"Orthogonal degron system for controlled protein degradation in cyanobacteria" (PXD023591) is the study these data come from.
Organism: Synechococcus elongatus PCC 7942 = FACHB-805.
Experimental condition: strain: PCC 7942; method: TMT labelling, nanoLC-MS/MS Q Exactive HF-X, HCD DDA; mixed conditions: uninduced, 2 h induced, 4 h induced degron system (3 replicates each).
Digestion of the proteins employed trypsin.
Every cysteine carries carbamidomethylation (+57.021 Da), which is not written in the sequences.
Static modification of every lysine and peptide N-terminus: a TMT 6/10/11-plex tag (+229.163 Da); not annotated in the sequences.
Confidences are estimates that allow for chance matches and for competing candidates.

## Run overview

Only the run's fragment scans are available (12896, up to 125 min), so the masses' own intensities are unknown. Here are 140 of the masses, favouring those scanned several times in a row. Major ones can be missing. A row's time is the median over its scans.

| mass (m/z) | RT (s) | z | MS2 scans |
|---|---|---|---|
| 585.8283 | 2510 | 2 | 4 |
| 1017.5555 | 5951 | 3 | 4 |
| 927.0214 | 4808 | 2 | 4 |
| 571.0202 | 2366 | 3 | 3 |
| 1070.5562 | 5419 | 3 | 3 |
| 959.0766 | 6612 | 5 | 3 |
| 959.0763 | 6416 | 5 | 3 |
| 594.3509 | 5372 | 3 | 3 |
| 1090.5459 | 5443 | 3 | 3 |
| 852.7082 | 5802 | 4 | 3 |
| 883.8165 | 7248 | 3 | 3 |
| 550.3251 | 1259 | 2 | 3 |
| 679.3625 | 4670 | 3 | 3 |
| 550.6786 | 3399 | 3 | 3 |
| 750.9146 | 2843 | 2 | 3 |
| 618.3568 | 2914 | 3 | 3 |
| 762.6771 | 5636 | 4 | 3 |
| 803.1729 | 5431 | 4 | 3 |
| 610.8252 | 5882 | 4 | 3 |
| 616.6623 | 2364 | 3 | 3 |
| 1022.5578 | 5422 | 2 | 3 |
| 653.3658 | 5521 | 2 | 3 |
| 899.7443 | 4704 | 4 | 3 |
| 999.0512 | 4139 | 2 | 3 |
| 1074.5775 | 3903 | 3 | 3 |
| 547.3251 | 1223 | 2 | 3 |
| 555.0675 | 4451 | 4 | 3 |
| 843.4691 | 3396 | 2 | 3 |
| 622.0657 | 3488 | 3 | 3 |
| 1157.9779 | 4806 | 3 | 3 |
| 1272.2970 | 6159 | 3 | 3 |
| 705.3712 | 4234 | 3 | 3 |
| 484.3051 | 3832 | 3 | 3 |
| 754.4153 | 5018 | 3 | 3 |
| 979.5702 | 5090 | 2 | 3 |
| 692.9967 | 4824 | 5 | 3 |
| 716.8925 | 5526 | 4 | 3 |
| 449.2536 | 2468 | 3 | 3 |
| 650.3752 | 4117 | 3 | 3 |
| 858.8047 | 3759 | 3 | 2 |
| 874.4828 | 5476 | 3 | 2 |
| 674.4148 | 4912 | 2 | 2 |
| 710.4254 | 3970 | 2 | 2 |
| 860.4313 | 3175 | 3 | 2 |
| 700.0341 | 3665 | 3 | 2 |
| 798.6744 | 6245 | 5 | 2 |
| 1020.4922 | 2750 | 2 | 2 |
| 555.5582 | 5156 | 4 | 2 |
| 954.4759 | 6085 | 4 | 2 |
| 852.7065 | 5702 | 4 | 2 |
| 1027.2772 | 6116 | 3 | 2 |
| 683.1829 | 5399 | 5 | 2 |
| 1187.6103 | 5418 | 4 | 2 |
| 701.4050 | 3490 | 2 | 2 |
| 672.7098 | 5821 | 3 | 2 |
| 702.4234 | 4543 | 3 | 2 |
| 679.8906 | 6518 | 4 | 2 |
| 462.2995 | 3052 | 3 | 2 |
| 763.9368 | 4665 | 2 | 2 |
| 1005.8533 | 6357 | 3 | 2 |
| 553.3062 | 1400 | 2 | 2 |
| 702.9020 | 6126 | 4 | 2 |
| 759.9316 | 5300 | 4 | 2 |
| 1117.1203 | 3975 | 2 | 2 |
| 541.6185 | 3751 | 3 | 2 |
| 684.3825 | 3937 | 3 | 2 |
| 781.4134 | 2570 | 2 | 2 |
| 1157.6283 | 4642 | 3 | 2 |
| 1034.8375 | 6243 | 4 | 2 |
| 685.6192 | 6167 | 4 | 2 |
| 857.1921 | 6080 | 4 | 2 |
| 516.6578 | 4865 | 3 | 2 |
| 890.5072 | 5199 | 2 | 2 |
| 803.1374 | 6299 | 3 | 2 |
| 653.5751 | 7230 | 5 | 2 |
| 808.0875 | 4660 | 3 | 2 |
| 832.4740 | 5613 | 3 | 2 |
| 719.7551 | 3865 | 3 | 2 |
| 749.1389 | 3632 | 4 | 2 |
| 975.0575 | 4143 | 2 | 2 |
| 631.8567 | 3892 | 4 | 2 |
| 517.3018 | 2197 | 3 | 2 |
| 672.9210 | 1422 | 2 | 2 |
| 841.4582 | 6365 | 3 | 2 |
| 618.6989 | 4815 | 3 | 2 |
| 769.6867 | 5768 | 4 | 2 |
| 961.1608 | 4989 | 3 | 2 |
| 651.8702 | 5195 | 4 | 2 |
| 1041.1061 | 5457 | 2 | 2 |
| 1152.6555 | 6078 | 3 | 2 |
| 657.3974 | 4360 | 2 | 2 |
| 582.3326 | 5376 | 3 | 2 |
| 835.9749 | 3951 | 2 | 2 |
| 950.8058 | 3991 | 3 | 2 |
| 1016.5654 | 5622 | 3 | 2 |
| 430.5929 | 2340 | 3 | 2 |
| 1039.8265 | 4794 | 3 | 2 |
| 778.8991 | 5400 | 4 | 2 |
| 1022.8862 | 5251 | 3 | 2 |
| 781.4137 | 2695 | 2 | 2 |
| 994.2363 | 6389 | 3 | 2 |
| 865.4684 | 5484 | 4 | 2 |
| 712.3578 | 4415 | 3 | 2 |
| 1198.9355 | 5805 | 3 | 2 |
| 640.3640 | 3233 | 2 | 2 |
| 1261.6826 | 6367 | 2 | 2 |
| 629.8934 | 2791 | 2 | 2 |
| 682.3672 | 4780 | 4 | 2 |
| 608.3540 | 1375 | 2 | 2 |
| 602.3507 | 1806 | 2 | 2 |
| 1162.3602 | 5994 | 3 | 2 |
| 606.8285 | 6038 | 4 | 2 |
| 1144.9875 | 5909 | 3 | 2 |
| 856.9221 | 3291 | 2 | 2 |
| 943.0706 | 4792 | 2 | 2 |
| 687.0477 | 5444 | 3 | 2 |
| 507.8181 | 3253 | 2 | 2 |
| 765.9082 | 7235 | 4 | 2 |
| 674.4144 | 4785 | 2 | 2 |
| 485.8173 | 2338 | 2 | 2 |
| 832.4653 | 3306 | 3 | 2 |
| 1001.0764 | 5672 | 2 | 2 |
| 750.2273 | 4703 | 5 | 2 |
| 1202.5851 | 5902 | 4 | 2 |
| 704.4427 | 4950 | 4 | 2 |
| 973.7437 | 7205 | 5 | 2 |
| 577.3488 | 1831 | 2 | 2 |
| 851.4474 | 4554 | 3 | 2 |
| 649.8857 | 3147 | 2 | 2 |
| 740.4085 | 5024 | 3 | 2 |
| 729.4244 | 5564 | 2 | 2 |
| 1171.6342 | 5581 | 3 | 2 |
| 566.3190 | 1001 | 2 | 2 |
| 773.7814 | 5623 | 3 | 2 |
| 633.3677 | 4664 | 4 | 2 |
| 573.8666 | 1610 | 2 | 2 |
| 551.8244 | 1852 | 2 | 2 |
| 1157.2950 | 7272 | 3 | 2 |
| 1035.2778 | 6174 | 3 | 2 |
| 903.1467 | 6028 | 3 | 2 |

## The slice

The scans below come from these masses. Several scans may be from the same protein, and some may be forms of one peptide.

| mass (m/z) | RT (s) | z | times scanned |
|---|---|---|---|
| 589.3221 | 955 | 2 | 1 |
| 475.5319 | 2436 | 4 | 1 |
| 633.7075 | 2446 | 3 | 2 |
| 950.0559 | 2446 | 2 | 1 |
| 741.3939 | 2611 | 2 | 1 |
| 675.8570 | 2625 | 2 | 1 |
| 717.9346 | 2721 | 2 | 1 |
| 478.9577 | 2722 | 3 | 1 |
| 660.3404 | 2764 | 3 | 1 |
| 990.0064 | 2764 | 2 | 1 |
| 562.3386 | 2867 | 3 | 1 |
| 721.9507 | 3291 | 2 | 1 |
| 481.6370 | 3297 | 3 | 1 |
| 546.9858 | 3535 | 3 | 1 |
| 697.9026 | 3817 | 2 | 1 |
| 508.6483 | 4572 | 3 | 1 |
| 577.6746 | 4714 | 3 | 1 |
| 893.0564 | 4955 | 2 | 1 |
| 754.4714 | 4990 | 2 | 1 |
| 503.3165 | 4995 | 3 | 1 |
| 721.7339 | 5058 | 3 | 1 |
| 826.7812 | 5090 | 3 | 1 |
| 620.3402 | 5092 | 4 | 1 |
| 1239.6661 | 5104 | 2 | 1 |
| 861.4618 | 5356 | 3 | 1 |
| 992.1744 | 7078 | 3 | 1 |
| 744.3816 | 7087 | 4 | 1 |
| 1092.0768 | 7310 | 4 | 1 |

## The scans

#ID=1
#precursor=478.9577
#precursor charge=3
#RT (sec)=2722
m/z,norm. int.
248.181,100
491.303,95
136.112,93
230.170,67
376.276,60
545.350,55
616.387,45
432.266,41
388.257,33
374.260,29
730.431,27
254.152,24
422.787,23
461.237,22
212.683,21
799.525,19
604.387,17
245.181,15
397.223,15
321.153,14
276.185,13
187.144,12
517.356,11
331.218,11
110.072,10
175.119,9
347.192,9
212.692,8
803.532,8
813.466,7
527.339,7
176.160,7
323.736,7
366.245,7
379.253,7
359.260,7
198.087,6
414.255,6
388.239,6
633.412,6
Annotation:
- 376.28: y(1)
- 491.30: y(2)
- 604.39: y(3)
- 331.22: b(1)
- 432.27: b(2)
- 545.35: b(3)
- 616.39: b(4)
- 730.43: b(5)
- 414.26: b(2)-H2O
- 527.34: b(3)-H2O
- 813.47: b(6)-H2O
- 517.36: a(3)
- 230.17: intact tag
Interpretation: TTLANTLDK
Posterior probability: 99%
Source protein: Thioredoxin 1 (trxA, P12243)

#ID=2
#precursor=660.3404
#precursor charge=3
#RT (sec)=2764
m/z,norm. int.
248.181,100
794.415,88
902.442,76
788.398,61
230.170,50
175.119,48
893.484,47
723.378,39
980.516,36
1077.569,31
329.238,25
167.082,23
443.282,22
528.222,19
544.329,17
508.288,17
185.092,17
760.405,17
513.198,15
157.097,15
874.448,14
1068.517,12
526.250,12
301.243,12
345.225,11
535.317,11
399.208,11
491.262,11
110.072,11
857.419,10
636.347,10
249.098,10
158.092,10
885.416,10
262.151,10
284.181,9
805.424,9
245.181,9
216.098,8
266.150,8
Annotation:
- 175.12: y(1)
- 345.23: y(3)
- 508.29: y(4)
- 636.35: y(5)
- 723.38: y(6)
- 794.42: y(7)
- 893.48: y(8)
- 980.52: y(9)
- 1077.57: y(10)
- 329.24: b(1)
- 443.28: b(2)
- 544.33: b(3)
- 788.40: b(5)
- 902.44: b(6)
- 158.09: y(1)-NH3
- 491.26: y(4)-NH3
- 885.42: b(6)-NH3
- 1068.52: b(8)-H2O
- 301.24: a(1)
- 760.41: a(5)
- 874.45: a(6)
- 157.10: internal PS-CO
- 167.08: internal PS-H2O
- 185.09: internal PS
- 216.10: internal NT
- 230.17: intact tag
Interpretation: VNTDENPSVASQYGIR
Posterior probability: 99%
Source protein: Thioredoxin 1 (trxA, P12243)

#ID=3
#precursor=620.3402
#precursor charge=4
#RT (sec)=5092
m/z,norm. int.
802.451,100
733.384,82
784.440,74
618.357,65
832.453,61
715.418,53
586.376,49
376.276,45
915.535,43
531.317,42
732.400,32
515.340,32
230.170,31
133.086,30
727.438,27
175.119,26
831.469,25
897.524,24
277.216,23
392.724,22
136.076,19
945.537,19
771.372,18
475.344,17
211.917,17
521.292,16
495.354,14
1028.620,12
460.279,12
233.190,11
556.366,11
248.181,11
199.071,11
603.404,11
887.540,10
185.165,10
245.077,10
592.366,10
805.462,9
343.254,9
Annotation:
- 376.28: y(1)
- 475.34: y(2)
- 603.40: y(3)
- 805.46: y(5)
- 460.28: b(2)
- 531.32: b(3)
- 727.44: b(5)
- 586.38: y(3)-NH3
- 136.08: immonium Y
- 230.17: intact tag
Interpretation: MVAPVVDEIAQQYSDQVK
Posterior probability: 90%
Source protein: Thioredoxin 1 (trxA, P12243)

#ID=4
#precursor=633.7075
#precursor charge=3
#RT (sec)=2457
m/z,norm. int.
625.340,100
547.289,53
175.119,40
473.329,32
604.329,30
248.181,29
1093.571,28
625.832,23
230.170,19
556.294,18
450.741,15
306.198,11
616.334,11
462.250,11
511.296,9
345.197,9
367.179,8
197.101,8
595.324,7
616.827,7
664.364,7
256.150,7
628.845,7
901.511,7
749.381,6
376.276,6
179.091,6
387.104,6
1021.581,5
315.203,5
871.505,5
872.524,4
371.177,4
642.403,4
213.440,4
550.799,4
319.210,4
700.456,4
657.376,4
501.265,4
Annotation:
- 376.28: y(1)
- 473.33: y(2)
- 700.46: y(5)
- 345.20: b(1)
- 450.74: b(6)^2+
- 501.27: b(7)^2+
- 550.80: b(8)^2+
- 628.85: b(10)^2+
- 664.36: b(11)^2+
- 230.17: intact tag
Interpretation: DGQRVDTVVGAVPK
Posterior probability: 99%
Source protein: Thioredoxin 1 (trxA, P12243)

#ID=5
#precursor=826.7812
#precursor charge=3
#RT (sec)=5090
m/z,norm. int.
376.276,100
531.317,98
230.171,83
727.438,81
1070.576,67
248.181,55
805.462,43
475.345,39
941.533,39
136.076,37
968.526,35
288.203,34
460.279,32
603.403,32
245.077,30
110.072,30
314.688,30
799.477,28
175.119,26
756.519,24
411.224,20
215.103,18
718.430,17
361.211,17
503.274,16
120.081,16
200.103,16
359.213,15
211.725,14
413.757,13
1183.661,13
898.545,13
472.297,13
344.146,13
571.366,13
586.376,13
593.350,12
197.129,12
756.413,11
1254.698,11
The same neutral mass as scan 3, in a different charge state and at about the same time. The peaks in common include scan 3's b(2), b(3), b(5), y(1), y(2), y(3) and y(5).
Annotation:
- 376.28: y(1)
- 475.35: y(2)
- 603.40: y(3)
- 718.43: y(4)
- 805.46: y(5)
- 968.53: y(6)
- 361.21: b(1)
- 460.28: b(2)
- 531.32: b(3)
- 727.44: b(5)
- 941.53: b(7)
- 1070.58: b(8)
- 1183.66: b(9)
- 1254.70: b(10)
- 586.38: y(3)-NH3
- 197.13: internal PV
- 200.10: internal AQ
- 215.10: internal VD
- 245.08: internal DE
- 344.15: internal VDE
- 411.22: internal PVVD
- 136.08: immonium Y
- 230.17: intact tag
Interpretation: MVAPVVDEIAQQYSDQVK
Posterior probability: 99%
Source protein: Thioredoxin 1 (trxA, P12243)
Apparently also in the isolation window: EIVIDVPLAVK/2 at m/z 827.53, with b(2) 472.30, b(3) 571.37, y(5) 756.52, b(5) 799.48, b(6) 898.55

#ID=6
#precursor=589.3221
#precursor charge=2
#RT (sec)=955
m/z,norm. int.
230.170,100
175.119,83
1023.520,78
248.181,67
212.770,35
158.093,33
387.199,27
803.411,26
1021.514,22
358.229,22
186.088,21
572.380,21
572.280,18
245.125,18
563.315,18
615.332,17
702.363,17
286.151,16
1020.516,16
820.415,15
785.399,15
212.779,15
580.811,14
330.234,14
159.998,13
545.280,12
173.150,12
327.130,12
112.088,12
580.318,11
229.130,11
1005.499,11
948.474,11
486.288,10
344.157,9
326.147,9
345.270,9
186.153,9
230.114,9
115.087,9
Annotation:
- 175.12: y(1)
- 563.32: y(5)
- 820.42: y(7)
- 358.23: b(1)
- 486.29: b(2)
- 615.33: b(3)
- 702.36: b(4)
- 803.41: b(5)
- 158.09: y(1)-NH3
- 245.13: y(2)-NH3
- 785.40: b(5)-H2O
- 330.23: a(1)
- 580.32: precursor-H2O^2+
- 580.81: precursor-NH3^2+
- 112.09: immonium R-NH3
- 230.17: intact tag
Interpretation: QQESTISR
Posterior probability: 99%
Source protein: Uncharacterized protein (Synpcc7942_0130, Q31S07)

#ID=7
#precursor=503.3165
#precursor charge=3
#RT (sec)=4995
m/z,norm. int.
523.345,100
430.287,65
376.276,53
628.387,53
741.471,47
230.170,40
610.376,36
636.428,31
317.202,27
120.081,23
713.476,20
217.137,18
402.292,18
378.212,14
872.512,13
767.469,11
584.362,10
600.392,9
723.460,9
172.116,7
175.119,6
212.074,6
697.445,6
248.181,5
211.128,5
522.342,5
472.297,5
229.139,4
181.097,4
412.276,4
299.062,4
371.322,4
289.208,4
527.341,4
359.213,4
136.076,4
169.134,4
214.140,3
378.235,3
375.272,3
Annotation:
- 376.28: y(1)
- 523.35: y(2)
- 636.43: y(3)
- 767.47: y(4)
- 317.20: b(1)
- 430.29: b(2)
- 527.34: b(3)
- 628.39: b(4)
- 741.47: b(5)
- 872.51: b(6)
- 412.28: b(2)-H2O
- 610.38: b(4)-H2O
- 723.46: b(5)-H2O
- 289.21: a(1)
- 402.29: a(2)
- 600.39: a(4)
- 713.48: a(5)
- 120.08: immonium F
- 230.17: intact tag
Interpretation: SIPTLMIFK
Posterior probability: 99%
Source protein: Thioredoxin 1 (trxA, P12243)

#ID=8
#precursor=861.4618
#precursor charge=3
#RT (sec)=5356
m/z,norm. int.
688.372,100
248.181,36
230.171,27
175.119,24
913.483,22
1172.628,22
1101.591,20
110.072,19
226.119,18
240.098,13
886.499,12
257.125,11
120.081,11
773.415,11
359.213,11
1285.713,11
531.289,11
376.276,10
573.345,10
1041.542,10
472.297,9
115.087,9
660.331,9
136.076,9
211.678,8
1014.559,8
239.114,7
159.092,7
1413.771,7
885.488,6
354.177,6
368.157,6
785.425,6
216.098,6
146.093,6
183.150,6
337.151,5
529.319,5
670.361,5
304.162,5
Annotation:
- 175.12: y(1)
- 304.16: y(2)
- 531.29: y(4)
- 660.33: y(5)
- 773.42: y(6)
- 886.50: y(7)
- 1014.56: y(8)
- 1101.59: y(9)
- 1172.63: y(10)
- 1285.71: y(11)
- 1413.77: y(12)
- 359.21: b(1)
- 472.30: b(2)
- 573.35: b(3)
- 688.37: b(4)
- 785.43: b(5)
- 913.48: b(6)
- 1041.54: b(7)
- 670.36: b(4)-H2O
- 885.49: a(6)
- 216.10: internal SQ
- 226.12: internal PQ
- 257.13: internal QQ
- 354.18: internal PQQ
- 230.17: intact tag
Interpretation: EITDPQQQQLASQLLENLER
Posterior probability: 99%
Source protein: Uncharacterized protein (Synpcc7942_0130, Q31S07)

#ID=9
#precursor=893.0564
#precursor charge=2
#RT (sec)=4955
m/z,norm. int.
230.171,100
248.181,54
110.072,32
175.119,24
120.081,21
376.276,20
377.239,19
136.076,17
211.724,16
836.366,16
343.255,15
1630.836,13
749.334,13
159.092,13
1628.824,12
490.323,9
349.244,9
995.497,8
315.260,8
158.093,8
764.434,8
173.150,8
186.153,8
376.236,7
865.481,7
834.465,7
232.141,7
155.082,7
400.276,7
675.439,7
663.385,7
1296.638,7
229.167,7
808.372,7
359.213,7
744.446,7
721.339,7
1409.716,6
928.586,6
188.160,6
Annotation:
- 376.28: y(1)
- 675.44: y(3)
- 928.59: y(6)
- 343.26: b(1)
- 400.28: b(2)
- 744.45: b(6)
- 315.26: a(1)
- 159.09: immonium W
- 230.17: intact tag
Interpretation: LGVGTSIGPVWLK
Posterior probability: 90%
Source protein: Uncharacterized protein (Synpcc7942_0130, Q31S07)

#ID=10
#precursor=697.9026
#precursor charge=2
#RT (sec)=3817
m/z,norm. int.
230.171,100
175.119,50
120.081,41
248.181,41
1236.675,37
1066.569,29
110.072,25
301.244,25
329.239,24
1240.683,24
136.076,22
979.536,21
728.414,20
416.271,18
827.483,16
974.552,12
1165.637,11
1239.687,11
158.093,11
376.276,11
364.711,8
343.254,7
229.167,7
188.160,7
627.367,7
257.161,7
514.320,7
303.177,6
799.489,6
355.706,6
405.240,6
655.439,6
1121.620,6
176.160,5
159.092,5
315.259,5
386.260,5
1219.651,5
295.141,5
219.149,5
Annotation:
- 175.12: y(1)
- 979.54: y(8)
- 1066.57: y(9)
- 329.24: b(1)
- 416.27: b(2)
- 627.37: b(4)
- 728.41: b(5)
- 827.48: b(6)
- 974.55: b(7)
- 1121.62: b(8)
- 158.09: y(1)-NH3
- 257.16: y(2)-NH3
- 301.24: a(1)
- 799.49: a(6)
- 120.08: immonium F
- 230.17: intact tag
Interpretation: VSPNTVFFVR
Posterior probability: 99%
Source protein: Uncharacterized protein (Synpcc7942_2163, Q31L76)

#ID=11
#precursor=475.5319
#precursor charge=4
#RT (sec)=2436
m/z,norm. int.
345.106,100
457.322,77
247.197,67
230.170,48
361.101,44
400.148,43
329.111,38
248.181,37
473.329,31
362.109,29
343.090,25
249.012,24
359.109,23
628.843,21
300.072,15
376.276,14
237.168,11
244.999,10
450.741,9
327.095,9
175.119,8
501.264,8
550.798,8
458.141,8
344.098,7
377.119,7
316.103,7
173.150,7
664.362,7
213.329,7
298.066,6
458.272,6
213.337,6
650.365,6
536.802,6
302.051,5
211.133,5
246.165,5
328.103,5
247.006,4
The same neutral mass as scan 4, at another charge and at about the same time. Recurring here: scan 4's b(6)^2+, b(7)^2+, b(8)^2+, b(10)^2+, b(11)^2+, y(1) and y(2).
Annotation:
- 376.28: y(1)
- 473.33: y(2)
- 237.17: y(2)^2+
- 450.74: b(6)^2+
- 501.26: b(7)^2+
- 550.80: b(8)^2+
- 628.84: b(10)^2+
- 664.36: b(11)^2+
- 230.17: intact tag
Interpretation: DGQRVDTVVGAVPK
Posterior probability: 90%
Source protein: Thioredoxin 1 (trxA, P12243)

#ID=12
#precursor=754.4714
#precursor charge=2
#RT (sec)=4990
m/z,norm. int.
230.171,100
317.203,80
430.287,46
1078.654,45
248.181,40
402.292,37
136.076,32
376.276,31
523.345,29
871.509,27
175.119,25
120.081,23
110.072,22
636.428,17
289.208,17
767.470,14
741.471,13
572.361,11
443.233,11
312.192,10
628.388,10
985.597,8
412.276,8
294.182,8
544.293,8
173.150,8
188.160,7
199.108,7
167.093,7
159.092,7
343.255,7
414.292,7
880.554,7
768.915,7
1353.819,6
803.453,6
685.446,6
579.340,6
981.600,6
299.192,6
The same neutral mass as scan 7, in a different charge state and at about the same time. The peaks in common include scan 7's b(1), b(2), b(4), b(5), y(1), y(2), y(3) and y(4).
Annotation:
- 376.28: y(1)
- 523.35: y(2)
- 636.43: y(3)
- 767.47: y(4)
- 880.55: y(5)
- 981.60: y(6)
- 1078.65: y(7)
- 317.20: b(1)
- 430.29: b(2)
- 628.39: b(4)
- 741.47: b(5)
- 985.60: b(7)
- 412.28: b(2)-H2O
- 289.21: a(1)
- 402.29: a(2)
- 199.11: internal PT
- 294.18: internal IPT-H2O
- 312.19: internal IPT
- 443.23: internal PTLM
- 120.08: immonium F
- 230.17: intact tag
Interpretation: SIPTLMIFK
Posterior probability: 99%
Source protein: Thioredoxin 1 (trxA, P12243)

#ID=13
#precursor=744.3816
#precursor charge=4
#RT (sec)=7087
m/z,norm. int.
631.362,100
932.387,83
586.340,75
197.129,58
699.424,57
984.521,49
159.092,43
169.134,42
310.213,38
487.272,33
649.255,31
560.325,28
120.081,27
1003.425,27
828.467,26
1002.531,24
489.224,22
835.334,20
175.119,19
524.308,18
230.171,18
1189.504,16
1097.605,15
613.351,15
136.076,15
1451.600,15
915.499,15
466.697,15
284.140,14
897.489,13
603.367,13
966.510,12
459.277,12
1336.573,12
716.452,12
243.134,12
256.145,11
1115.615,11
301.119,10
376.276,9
Annotation:
- 175.12: y(1)
- 489.22: y(4)
- 649.26: y(5)
- 835.33: y(6)
- 932.39: y(7)
- 466.70: y(7)^2+
- 1003.43: y(8)
- 1189.50: y(9)
- 1336.57: y(10)
- 1451.60: y(11)
- 487.27: b(2)
- 586.34: b(3)
- 699.42: b(4)
- 828.47: b(5)
- 915.50: b(6)
- 1002.53: b(7)
- 1115.62: b(8)
- 897.49: b(6)-H2O
- 984.52: b(7)-H2O
- 1097.61: b(8)-H2O
- 459.28: a(2)
- 169.13: internal PV-CO
- 197.13: internal PV
- 243.13: internal LE
- 256.15: internal PW-CO
- 284.14: internal PW
- 310.21: internal IPV
- 524.31: internal PVLVD
- 120.08: immonium F
- 159.09: immonium W
- 230.17: intact tag
Interpretation: QEVLESSIPVLVDFWAPWCGPCR
Posterior probability: 90%
Source protein: Thioredoxin 1 (trxA, P12243)

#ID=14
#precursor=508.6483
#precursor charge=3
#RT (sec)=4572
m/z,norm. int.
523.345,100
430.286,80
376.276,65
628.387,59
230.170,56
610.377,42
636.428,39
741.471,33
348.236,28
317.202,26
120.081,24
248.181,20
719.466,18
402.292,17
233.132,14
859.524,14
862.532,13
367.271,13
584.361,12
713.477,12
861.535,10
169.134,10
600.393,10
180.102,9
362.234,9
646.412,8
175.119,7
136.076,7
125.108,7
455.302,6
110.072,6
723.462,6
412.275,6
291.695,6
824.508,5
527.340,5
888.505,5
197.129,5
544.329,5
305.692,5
Against scan 12, this peptide measures about 15.99 Da heavier. Recurring here: scan 12's b(1), b(2), b(4), b(5), y(1), y(2) and y(3).
Annotation:
- 376.28: y(1)
- 523.35: y(2)
- 636.43: y(3)
- 317.20: b(1)
- 430.29: b(2)
- 527.34: b(3)
- 628.39: b(4)
- 741.47: b(5)
- 888.51: b(6)
- 719.47: y(4)-CH4SO
- 412.28: b(2)-H2O
- 610.38: b(4)-H2O
- 723.46: b(5)-H2O
- 824.51: b(6)-CH4SO
- 402.29: a(2)
- 600.39: a(4)
- 713.48: a(5)
- 120.08: immonium F
- 230.17: intact tag
Interpretation: SIPTLM[+15.9949]IFK
Posterior probability: 99%
Source protein: Thioredoxin 1 (trxA, P12243)

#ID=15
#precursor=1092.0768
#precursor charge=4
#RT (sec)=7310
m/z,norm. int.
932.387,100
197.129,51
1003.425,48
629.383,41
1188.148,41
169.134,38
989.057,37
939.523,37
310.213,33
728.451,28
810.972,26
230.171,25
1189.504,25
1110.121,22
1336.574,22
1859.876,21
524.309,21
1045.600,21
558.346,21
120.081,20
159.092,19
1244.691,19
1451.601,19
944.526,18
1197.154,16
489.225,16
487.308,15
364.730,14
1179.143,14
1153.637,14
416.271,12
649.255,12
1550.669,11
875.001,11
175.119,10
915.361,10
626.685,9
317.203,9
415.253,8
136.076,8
Against scan 13, this peptide measures about 1390.78 Da heavier. The peaks in common include scan 13's y(1), y(4), y(5), y(7), y(8), y(9), y(10) and y(11).
Annotation:
- 175.12: y(1)
- 489.23: y(4)
- 649.26: y(5)
- 932.39: y(7)
- 1003.43: y(8)
- 1189.50: y(9)
- 1336.57: y(10)
- 1451.60: y(11)
- 1550.67: y(12)
- 1859.88: y(15)
- 317.20: b(1)
- 416.27: b(2)
- 487.31: b(3)
- 558.35: b(4)
- 629.38: b(5)
- 728.45: b(6)
- 944.53: b(8)
- 810.97: b(12)^2+
- 875.00: b(13)^2+
- 939.52: b(14)^2+
- 989.06: b(15)^2+
- 1045.60: b(16)^2+
- 1110.12: b(17)^2+
- 1153.64: b(18)^2+
- 1197.15: b(19)^2+
- 915.36: y(7)-NH3
- 1188.15: b(19)-H2O^2+
- 1244.69: b(20)-H2O^2+
- 169.13: internal PV-CO
- 197.13: internal PV
- 310.21: internal IPV
- 524.31: internal PVLVD
- 120.08: immonium F
- 159.09: immonium W
- 230.17: intact tag
Interpretation: SVAAAVTDATFKQEVLESSIPVLVDFWAPWCGPCR
Posterior probability: 90%
Source protein: Thioredoxin 1 (trxA, P12243)

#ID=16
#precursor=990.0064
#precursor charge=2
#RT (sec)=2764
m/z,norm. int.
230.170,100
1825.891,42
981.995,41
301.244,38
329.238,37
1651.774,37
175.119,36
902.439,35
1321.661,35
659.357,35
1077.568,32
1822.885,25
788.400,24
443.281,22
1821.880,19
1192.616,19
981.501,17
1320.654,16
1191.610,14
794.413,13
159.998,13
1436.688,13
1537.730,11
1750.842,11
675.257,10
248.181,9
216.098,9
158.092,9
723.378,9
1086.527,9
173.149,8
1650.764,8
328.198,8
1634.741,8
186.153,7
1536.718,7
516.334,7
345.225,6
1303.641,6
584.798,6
Same neutral mass as scan 2, at another charge and at about the same time. The peaks in common include scan 2's b(2), b(5), b(6), y(1), y(3), y(6), y(7) and y(10).
Annotation:
- 175.12: y(1)
- 345.23: y(3)
- 723.38: y(6)
- 794.41: y(7)
- 1077.57: y(10)
- 1191.61: y(11)
- 1320.65: y(12)
- 1536.72: y(14)
- 1650.76: y(15)
- 329.24: b(1)
- 443.28: b(2)
- 659.36: b(4)
- 788.40: b(5)
- 902.44: b(6)
- 1086.53: b(8)
- 158.09: y(1)-NH3
- 328.20: y(3)-NH3
- 301.24: a(1)
- 516.33: a(3)
- 216.10: internal NT
- 230.17: intact tag
- 1192.62: y(11) isotope
- 1537.73: y(14) isotope
Interpretation: VNTDENPSVASQYGIR
Posterior probability: 99%
Source protein: Thioredoxin 1 (trxA, P12243)

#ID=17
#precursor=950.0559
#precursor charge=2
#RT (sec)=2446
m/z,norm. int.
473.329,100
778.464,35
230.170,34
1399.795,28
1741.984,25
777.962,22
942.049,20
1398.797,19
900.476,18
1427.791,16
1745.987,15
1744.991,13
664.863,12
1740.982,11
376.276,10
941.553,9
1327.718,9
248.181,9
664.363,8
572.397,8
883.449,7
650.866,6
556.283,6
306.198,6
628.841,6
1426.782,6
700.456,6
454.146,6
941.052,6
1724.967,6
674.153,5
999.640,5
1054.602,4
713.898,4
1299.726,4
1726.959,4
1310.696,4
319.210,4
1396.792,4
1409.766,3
Same neutral mass as scan 11, at another charge and at about the same time. Shared peaks include that scan's b(10)^2+, b(11)^2+, y(1) and y(2).
Annotation:
- 376.28: y(1)
- 473.33: y(2)
- 572.40: y(3)
- 700.46: y(5)
- 999.64: y(8)
- 777.96: y(13)^2+
- 900.48: b(6)
- 628.84: b(10)^2+
- 1327.72: b(11)
- 664.36: b(11)^2+
- 1426.78: b(12)
- 713.90: b(12)^2+
- 883.45: b(6)-NH3
- 1310.70: b(11)-NH3
- 1409.77: b(12)-NH3
- 1299.73: a(11)
- 1398.80: a(12)
- 941.05: precursor-H2O^2+
- 230.17: intact tag
- 664.86: b(11)^2+ isotope
- 778.46: y(13)^2+ isotope
- 941.55: precursor-H2O^2+ isotope
- 942.05: precursor-H2O^2+ 2nd isotope
- 1399.80: a(12) isotope
Interpretation: DGQRVDTVVGAVPK
Posterior probability: 99%
Source protein: Thioredoxin 1 (trxA, P12243)

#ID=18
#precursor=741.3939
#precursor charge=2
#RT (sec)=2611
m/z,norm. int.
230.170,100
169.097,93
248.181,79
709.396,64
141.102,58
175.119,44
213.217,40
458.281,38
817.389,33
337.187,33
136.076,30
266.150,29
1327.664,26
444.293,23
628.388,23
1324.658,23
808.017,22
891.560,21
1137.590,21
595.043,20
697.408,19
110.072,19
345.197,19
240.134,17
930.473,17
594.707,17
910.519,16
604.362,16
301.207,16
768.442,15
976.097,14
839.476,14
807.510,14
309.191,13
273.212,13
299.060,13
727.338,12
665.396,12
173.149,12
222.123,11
Annotation:
- 175.12: y(1)
- 665.40: y(5)
- 1137.59: y(10)
- 345.20: b(1)
- 817.39: b(6)
- 930.47: b(7)
- 136.08: immonium Y
- 230.17: intact tag
Interpretation: DSAGQELYTIR
Posterior probability: 90%
Source protein: Uncharacterized protein (Synpcc7942_2163, Q31L76)

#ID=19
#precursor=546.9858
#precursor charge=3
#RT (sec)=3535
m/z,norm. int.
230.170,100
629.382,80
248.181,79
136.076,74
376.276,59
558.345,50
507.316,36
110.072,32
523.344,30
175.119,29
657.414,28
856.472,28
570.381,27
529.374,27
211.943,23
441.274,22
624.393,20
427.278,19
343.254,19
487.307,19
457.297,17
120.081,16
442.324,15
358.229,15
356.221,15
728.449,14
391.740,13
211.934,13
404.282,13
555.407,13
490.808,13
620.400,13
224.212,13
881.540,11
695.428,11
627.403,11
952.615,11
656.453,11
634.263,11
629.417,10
Compared with scan 15, this peptide measures about 2726.34 Da lighter. Recurring here: scan 15's b(3), b(4), b(5) and b(6).
Annotation:
- 376.28: y(1)
- 523.34: y(2)
- 624.39: y(3)
- 695.43: y(4)
- 487.31: b(3)
- 558.35: b(4)
- 629.38: b(5)
- 728.45: b(6)
- 120.08: immonium F
- 230.17: intact tag
Interpretation: SVAAAVTDATFK
Posterior probability: 99%
Source protein: Thioredoxin 1 (trxA, P12243)

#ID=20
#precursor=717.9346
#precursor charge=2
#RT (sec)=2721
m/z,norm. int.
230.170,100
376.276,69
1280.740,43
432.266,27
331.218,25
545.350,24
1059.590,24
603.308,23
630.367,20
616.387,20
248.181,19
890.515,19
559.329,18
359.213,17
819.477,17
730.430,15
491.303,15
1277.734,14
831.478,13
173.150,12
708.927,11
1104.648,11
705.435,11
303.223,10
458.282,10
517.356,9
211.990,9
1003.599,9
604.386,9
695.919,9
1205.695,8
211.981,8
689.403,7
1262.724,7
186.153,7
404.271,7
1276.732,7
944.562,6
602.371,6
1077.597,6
The same neutral mass as scan 1, at another charge and at about the same time. Shared peaks include scan 1's b(1), b(2), b(3), b(4), b(5), y(1), y(2) and y(3).
Annotation:
- 376.28: y(1)
- 491.30: y(2)
- 604.39: y(3)
- 705.44: y(4)
- 819.48: y(5)
- 890.52: y(6)
- 1003.60: y(7)
- 1104.65: y(8)
- 331.22: b(1)
- 432.27: b(2)
- 545.35: b(3)
- 616.39: b(4)
- 730.43: b(5)
- 831.48: b(6)
- 944.56: b(7)
- 1059.59: b(8)
- 303.22: a(1)
- 404.27: a(2)
- 517.36: a(3)
- 708.93: precursor-H2O^2+
- 230.17: intact tag
Interpretation: TTLANTLDK
Posterior probability: 99%
Source protein: Thioredoxin 1 (trxA, P12243)

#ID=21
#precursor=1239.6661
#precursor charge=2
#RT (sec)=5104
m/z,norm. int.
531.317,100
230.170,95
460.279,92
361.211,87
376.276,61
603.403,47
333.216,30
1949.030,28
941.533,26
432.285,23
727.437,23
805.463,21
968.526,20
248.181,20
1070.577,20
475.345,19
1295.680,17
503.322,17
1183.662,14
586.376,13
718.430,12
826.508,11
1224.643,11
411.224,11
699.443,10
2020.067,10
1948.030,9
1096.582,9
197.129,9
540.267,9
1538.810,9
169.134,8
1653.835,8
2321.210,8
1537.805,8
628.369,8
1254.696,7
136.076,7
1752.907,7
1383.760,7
Same neutral mass as scan 5, at another charge and at about the same time. The peaks in common include that scan's b(9), b(10), y(1), y(2), y(3), y(4), y(5) and y(6).
Annotation:
- 376.28: y(1)
- 475.35: y(2)
- 603.40: y(3)
- 718.43: y(4)
- 805.46: y(5)
- 968.53: y(6)
- 1096.58: y(7)
- 1224.64: y(8)
- 1295.68: y(9)
- 1537.81: y(11)
- 1948.03: y(15)
- 361.21: b(1)
- 460.28: b(2)
- 531.32: b(3)
- 628.37: b(4)
- 727.44: b(5)
- 826.51: b(6)
- 941.53: b(7)
- 1070.58: b(8)
- 1183.66: b(9)
- 1254.70: b(10)
- 586.38: y(3)-NH3
- 333.22: a(1)
- 432.29: a(2)
- 503.32: a(3)
- 699.44: a(5)
- 169.13: internal PV-CO
- 197.13: internal PV
- 411.22: internal PVVD
- 540.27: internal PVVDE
- 136.08: immonium Y
- 230.17: intact tag
- 1538.81: y(11) isotope
Interpretation: MVAPVVDEIAQQYSDQVK
Posterior probability: 99%
Source protein: Thioredoxin 1 (trxA, P12243)

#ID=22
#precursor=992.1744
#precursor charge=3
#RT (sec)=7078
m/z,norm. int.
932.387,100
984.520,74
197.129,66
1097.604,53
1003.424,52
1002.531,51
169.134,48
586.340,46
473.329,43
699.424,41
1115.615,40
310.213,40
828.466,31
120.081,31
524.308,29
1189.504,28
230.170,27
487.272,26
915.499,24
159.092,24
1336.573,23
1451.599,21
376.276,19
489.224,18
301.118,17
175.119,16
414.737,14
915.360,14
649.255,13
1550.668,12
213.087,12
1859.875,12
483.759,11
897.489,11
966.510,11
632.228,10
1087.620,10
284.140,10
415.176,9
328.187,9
The same neutral mass as scan 13, at another charge and at about the same time. Shared peaks include scan 13's y(1), y(4), y(5), y(7), y(8), y(9), y(10) and y(11).
Annotation:
- 175.12: y(1)
- 489.22: y(4)
- 649.26: y(5)
- 932.39: y(7)
- 1003.42: y(8)
- 1189.50: y(9)
- 1336.57: y(10)
- 1451.60: y(11)
- 1550.67: y(12)
- 1859.88: y(15)
- 487.27: b(2)
- 586.34: b(3)
- 699.42: b(4)
- 828.47: b(5)
- 915.50: b(6)
- 1002.53: b(7)
- 1115.62: b(8)
- 415.18: y(3)-NH3
- 632.23: y(5)-NH3
- 915.36: y(7)-NH3
- 897.49: b(6)-H2O
- 984.52: b(7)-H2O
- 1097.60: b(8)-H2O
- 1087.62: a(8)
- 169.13: internal PV-CO
- 197.13: internal PV
- 284.14: internal PW
- 310.21: internal IPV
- 328.19: internal LVD
- 524.31: internal PVLVD
- 120.08: immonium F
- 159.09: immonium W
- 230.17: intact tag
Interpretation: QEVLESSIPVLVDFWAPWCGPCR
Posterior probability: 90%
Source protein: Thioredoxin 1 (trxA, P12243)

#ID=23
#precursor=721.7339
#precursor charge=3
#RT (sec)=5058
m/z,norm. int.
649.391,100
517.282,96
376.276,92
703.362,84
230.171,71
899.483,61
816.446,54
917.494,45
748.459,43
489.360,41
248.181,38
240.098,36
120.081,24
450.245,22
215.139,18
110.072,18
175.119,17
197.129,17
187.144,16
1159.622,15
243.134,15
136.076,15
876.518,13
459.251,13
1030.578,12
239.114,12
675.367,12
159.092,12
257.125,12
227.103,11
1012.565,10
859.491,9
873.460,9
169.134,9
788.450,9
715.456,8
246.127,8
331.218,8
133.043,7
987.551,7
Annotation:
- 376.28: y(1)
- 489.36: y(2)
- 649.39: y(3)
- 748.46: y(4)
- 876.52: y(5)
- 331.22: b(1)
- 517.28: b(3)
- 703.36: b(4)
- 816.45: b(5)
- 917.49: b(6)
- 1030.58: b(7)
- 1159.62: b(8)
- 859.49: y(5)-NH3
- 987.55: y(6)-NH3
- 899.48: b(6)-H2O
- 1012.57: b(7)-H2O
- 675.37: a(4)
- 788.45: a(5)
- 187.14: internal LT-CO
- 197.13: internal LT-H2O
- 215.14: internal LT
- 243.13: internal LE
- 257.13: internal QQ
- 133.04: immonium C(cam)
- 159.09: immonium W
- 230.17: intact tag
Interpretation: TADWLTLEQQVCLK
Posterior probability: 99%
Source protein: DUF1817 domain-containing protein (Synpcc7942_1106, Q31P83)

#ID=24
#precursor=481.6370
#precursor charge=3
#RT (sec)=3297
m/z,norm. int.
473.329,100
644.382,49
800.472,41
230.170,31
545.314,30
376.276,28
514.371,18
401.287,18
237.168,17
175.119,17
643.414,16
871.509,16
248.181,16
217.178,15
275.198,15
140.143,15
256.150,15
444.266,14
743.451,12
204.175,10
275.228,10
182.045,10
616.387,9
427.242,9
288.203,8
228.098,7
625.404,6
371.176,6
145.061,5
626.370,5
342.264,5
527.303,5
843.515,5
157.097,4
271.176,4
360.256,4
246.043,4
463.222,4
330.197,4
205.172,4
Against scan 17, the neutral mass is about 456.21 Da lighter. Shared peaks include scan 17's y(1) and y(2). Shifted by that mass: scan 17's b(6) to 444.27 (b(2) here), b(11) to 871.51 (b(7) here).
Annotation:
- 376.28: y(1)
- 473.33: y(2)
- 237.17: y(2)^2+
- 444.27: b(2)
- 545.31: b(3)
- 644.38: b(4)
- 743.45: b(5)
- 800.47: b(6)
- 871.51: b(7)
- 527.30: b(3)-H2O
- 626.37: b(4)-H2O
- 616.39: a(4)
- 843.52: a(7)
- 157.10: internal VG
- 230.17: intact tag
Interpretation: VDTVVGAVPK
Posterior probability: 99%
Source protein: Thioredoxin 1 (trxA, P12243)

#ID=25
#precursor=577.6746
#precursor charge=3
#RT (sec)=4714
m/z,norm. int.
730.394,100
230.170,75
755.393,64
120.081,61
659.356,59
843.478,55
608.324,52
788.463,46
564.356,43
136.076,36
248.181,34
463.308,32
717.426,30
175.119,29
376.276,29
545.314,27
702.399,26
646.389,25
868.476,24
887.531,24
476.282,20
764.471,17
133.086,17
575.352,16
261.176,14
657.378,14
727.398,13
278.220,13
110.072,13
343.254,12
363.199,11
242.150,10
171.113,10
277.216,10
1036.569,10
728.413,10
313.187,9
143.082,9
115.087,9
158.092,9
Annotation:
- 376.28: y(1)
- 463.31: y(2)
- 564.36: y(3)
- 764.47: y(5)
- 608.32: b(3)
- 755.39: b(4)
- 868.48: b(5)
- 1036.57: b(7)-H2O
- 727.40: a(4)
- 120.08: immonium F
- 136.08: immonium Y
- 230.17: intact tag
Interpretation: YSQFLVSLTSK
Posterior probability: 99%
Source protein: Uncharacterized protein (Synpcc7942_2163, Q31L76)
Apparently also in the isolation window: ISDNALVAAAVLSTR/3 at m/z 577.34, with y(1) 175.12, y(3) 363.20, y(4) 476.28, b(3) 545.31, y(5) 575.35, y(6) 646.39, b(4) 659.36, y(7) 717.43, b(5) 730.39, y(8) 788.46, b(6) 843.48, y(9) 887.53

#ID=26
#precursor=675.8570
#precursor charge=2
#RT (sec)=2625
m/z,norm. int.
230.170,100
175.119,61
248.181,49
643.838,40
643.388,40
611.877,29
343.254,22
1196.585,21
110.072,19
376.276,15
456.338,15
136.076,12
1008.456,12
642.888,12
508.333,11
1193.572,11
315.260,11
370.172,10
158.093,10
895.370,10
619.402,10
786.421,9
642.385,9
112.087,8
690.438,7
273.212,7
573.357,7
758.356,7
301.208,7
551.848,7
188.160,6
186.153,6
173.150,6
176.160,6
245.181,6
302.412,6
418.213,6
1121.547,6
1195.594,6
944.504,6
Annotation:
- 175.12: y(1)
- 895.37: y(7)
- 1008.46: y(8)
- 343.25: b(1)
- 456.34: b(2)
- 619.40: b(3)
- 690.44: b(4)
- 158.09: y(1)-NH3
- 370.17: y(3)-NH3
- 315.26: a(1)
- 112.09: immonium R-NH3
- 136.08: immonium Y
- 230.17: intact tag
Interpretation: LLYACNPDR
Posterior probability: 99%
Source protein: Uncharacterized protein (Synpcc7942_0130, Q31S07)

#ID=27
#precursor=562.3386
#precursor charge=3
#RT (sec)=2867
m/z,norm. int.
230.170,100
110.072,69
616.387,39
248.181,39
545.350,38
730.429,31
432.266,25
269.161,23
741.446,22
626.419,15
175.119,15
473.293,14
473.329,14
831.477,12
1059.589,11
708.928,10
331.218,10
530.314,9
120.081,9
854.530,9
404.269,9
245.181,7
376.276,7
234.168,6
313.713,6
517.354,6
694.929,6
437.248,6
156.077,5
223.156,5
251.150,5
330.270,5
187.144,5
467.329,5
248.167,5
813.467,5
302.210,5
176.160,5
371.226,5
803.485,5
Against scan 20, this peptide measures about 250.14 Da heavier. Shared peaks include that scan's b(1), b(2), b(3), b(4), b(5), b(6) and b(8). Shifted by that mass: scan 20's y(1) to 626.42 (y(3) here), y(2) to 741.45 (y(4) here), y(3) to 854.53 (y(5) here).
Annotation:
- 269.16: y(2)
- 626.42: y(3)
- 313.71: y(3)^2+
- 741.45: y(4)
- 371.23: y(4)^2+
- 854.53: y(5)
- 331.22: b(1)
- 432.27: b(2)
- 545.35: b(3)
- 616.39: b(4)
- 730.43: b(5)
- 831.48: b(6)
- 1059.59: b(8)
- 708.93: b(9)^2+
- 251.15: y(2)-H2O
- 813.47: b(6)-H2O
- 404.27: a(2)
- 517.35: a(3)
- 803.49: a(6)
- 473.29: internal DK
- 110.07: immonium H
- 230.17: intact tag
Interpretation: TTLANTLDKHL
Posterior probability: 99%
Source protein: Thioredoxin 1 (trxA, P12243)

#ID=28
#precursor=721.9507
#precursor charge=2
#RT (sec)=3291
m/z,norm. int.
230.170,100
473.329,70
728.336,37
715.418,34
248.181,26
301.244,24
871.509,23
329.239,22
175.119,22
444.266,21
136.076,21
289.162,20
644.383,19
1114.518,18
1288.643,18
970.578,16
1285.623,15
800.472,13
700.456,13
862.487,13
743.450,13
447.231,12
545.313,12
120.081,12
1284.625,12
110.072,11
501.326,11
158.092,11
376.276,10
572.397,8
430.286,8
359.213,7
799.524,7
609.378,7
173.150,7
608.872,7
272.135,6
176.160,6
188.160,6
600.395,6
The same neutral mass as scan 24, in a different charge state and at about the same time. The peaks in common include that scan's b(2), b(3), b(4), b(5), b(6), b(7), y(1) and y(2).
Annotation:
- 376.28: y(1)
- 473.33: y(2)
- 572.40: y(3)
- 700.46: y(5)
- 799.52: y(6)
- 329.24: b(1)
- 444.27: b(2)
- 545.31: b(3)
- 644.38: b(4)
- 743.45: b(5)
- 800.47: b(6)
- 871.51: b(7)
- 970.58: b(8)
- 301.24: a(1)
- 230.17: intact tag
Interpretation: VDTVVGAVPK
Posterior probability: 99%
Source protein: Thioredoxin 1 (trxA, P12243)
Apparently also in the isolation window: VTAVDFYEGGR/2 at m/z 721.88, with y(1) 175.12, y(3) 289.16, b(2) 430.29, b(3) 501.33, b(4) 600.40, b(5) 715.42, y(6) 728.34, b(6) 862.49, y(10) 1114.52

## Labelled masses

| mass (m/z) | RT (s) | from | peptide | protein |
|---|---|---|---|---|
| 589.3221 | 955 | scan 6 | QQESTISR | Uncharacterized protein (Q31S07) |
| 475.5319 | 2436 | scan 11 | DGQRVDTVVGAVPK | trxA |
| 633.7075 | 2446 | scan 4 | DGQRVDTVVGAVPK | trxA |
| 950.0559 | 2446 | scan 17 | DGQRVDTVVGAVPK | trxA |
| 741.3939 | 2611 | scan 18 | DSAGQELYTIR | Uncharacterized protein (Q31L76) |
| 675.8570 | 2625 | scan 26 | LLYACNPDR | Uncharacterized protein (Q31S07) |
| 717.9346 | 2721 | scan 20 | TTLANTLDK | trxA |
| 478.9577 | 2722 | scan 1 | TTLANTLDK | trxA |
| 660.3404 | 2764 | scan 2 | VNTDENPSVASQYGIR | trxA |
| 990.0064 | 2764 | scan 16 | VNTDENPSVASQYGIR | trxA |
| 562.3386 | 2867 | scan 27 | TTLANTLDKHL | trxA |
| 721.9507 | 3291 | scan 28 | VDTVVGAVPK | trxA |
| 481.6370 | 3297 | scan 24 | VDTVVGAVPK | trxA |
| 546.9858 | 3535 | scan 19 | SVAAAVTDATFK | trxA |
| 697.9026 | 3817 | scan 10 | VSPNTVFFVR | Uncharacterized protein (Q31L76) |
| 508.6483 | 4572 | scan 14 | SIPTLM[+15.9949]IFK | trxA |
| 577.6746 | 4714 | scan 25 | YSQFLVSLTSK | Uncharacterized protein (Q31L76) |
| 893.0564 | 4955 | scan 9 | LGVGTSIGPVWLK | Uncharacterized protein (Q31S07) |
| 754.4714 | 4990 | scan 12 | SIPTLMIFK | trxA |
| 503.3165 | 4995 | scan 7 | SIPTLMIFK | trxA |
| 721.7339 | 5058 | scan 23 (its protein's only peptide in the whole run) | TADWLTLEQQVCLK | DUF1817 domain-containing protein (Q31P83) (rests on one peptide) |
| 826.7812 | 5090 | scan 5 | MVAPVVDEIAQQYSDQVK | trxA |
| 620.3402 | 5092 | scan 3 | MVAPVVDEIAQQYSDQVK | trxA |
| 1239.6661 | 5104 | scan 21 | MVAPVVDEIAQQYSDQVK | trxA |
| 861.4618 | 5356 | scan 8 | EITDPQQQQLASQLLENLER | Uncharacterized protein (Q31S07) |
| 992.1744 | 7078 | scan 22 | QEVLESSIPVLVDFWAPWCGPCR | trxA |
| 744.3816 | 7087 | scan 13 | QEVLESSIPVLVDFWAPWCGPCR | trxA |
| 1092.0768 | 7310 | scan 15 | SVAAAVTDATFKQEVLESSIPVLVDFWAPWCGPCR | trxA |

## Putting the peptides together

- Scans 1, 2, 3, 4, 5, 7, 11, 12, 13, 14, 15, 16, 17, 19, 20, 21, 22, 24, 27 and 28: 10 peptides of Thioredoxin 1 (trxA, P12243). These scans cover residues 2-54 and 58-107 of its 107 residues.
- Scans 6, 8, 9 and 26: 4 peptides of Uncharacterized protein (Synpcc7942_0130, Q31S07). These scans cover residues 50-58, 78-97 and 101-121 of its 195 residues.
- Scans 10, 18 and 25: 3 peptides of Uncharacterized protein (Synpcc7942_2163, Q31L76). These scans cover residues 47-56, 71-81 and 89-99 of its 162 residues.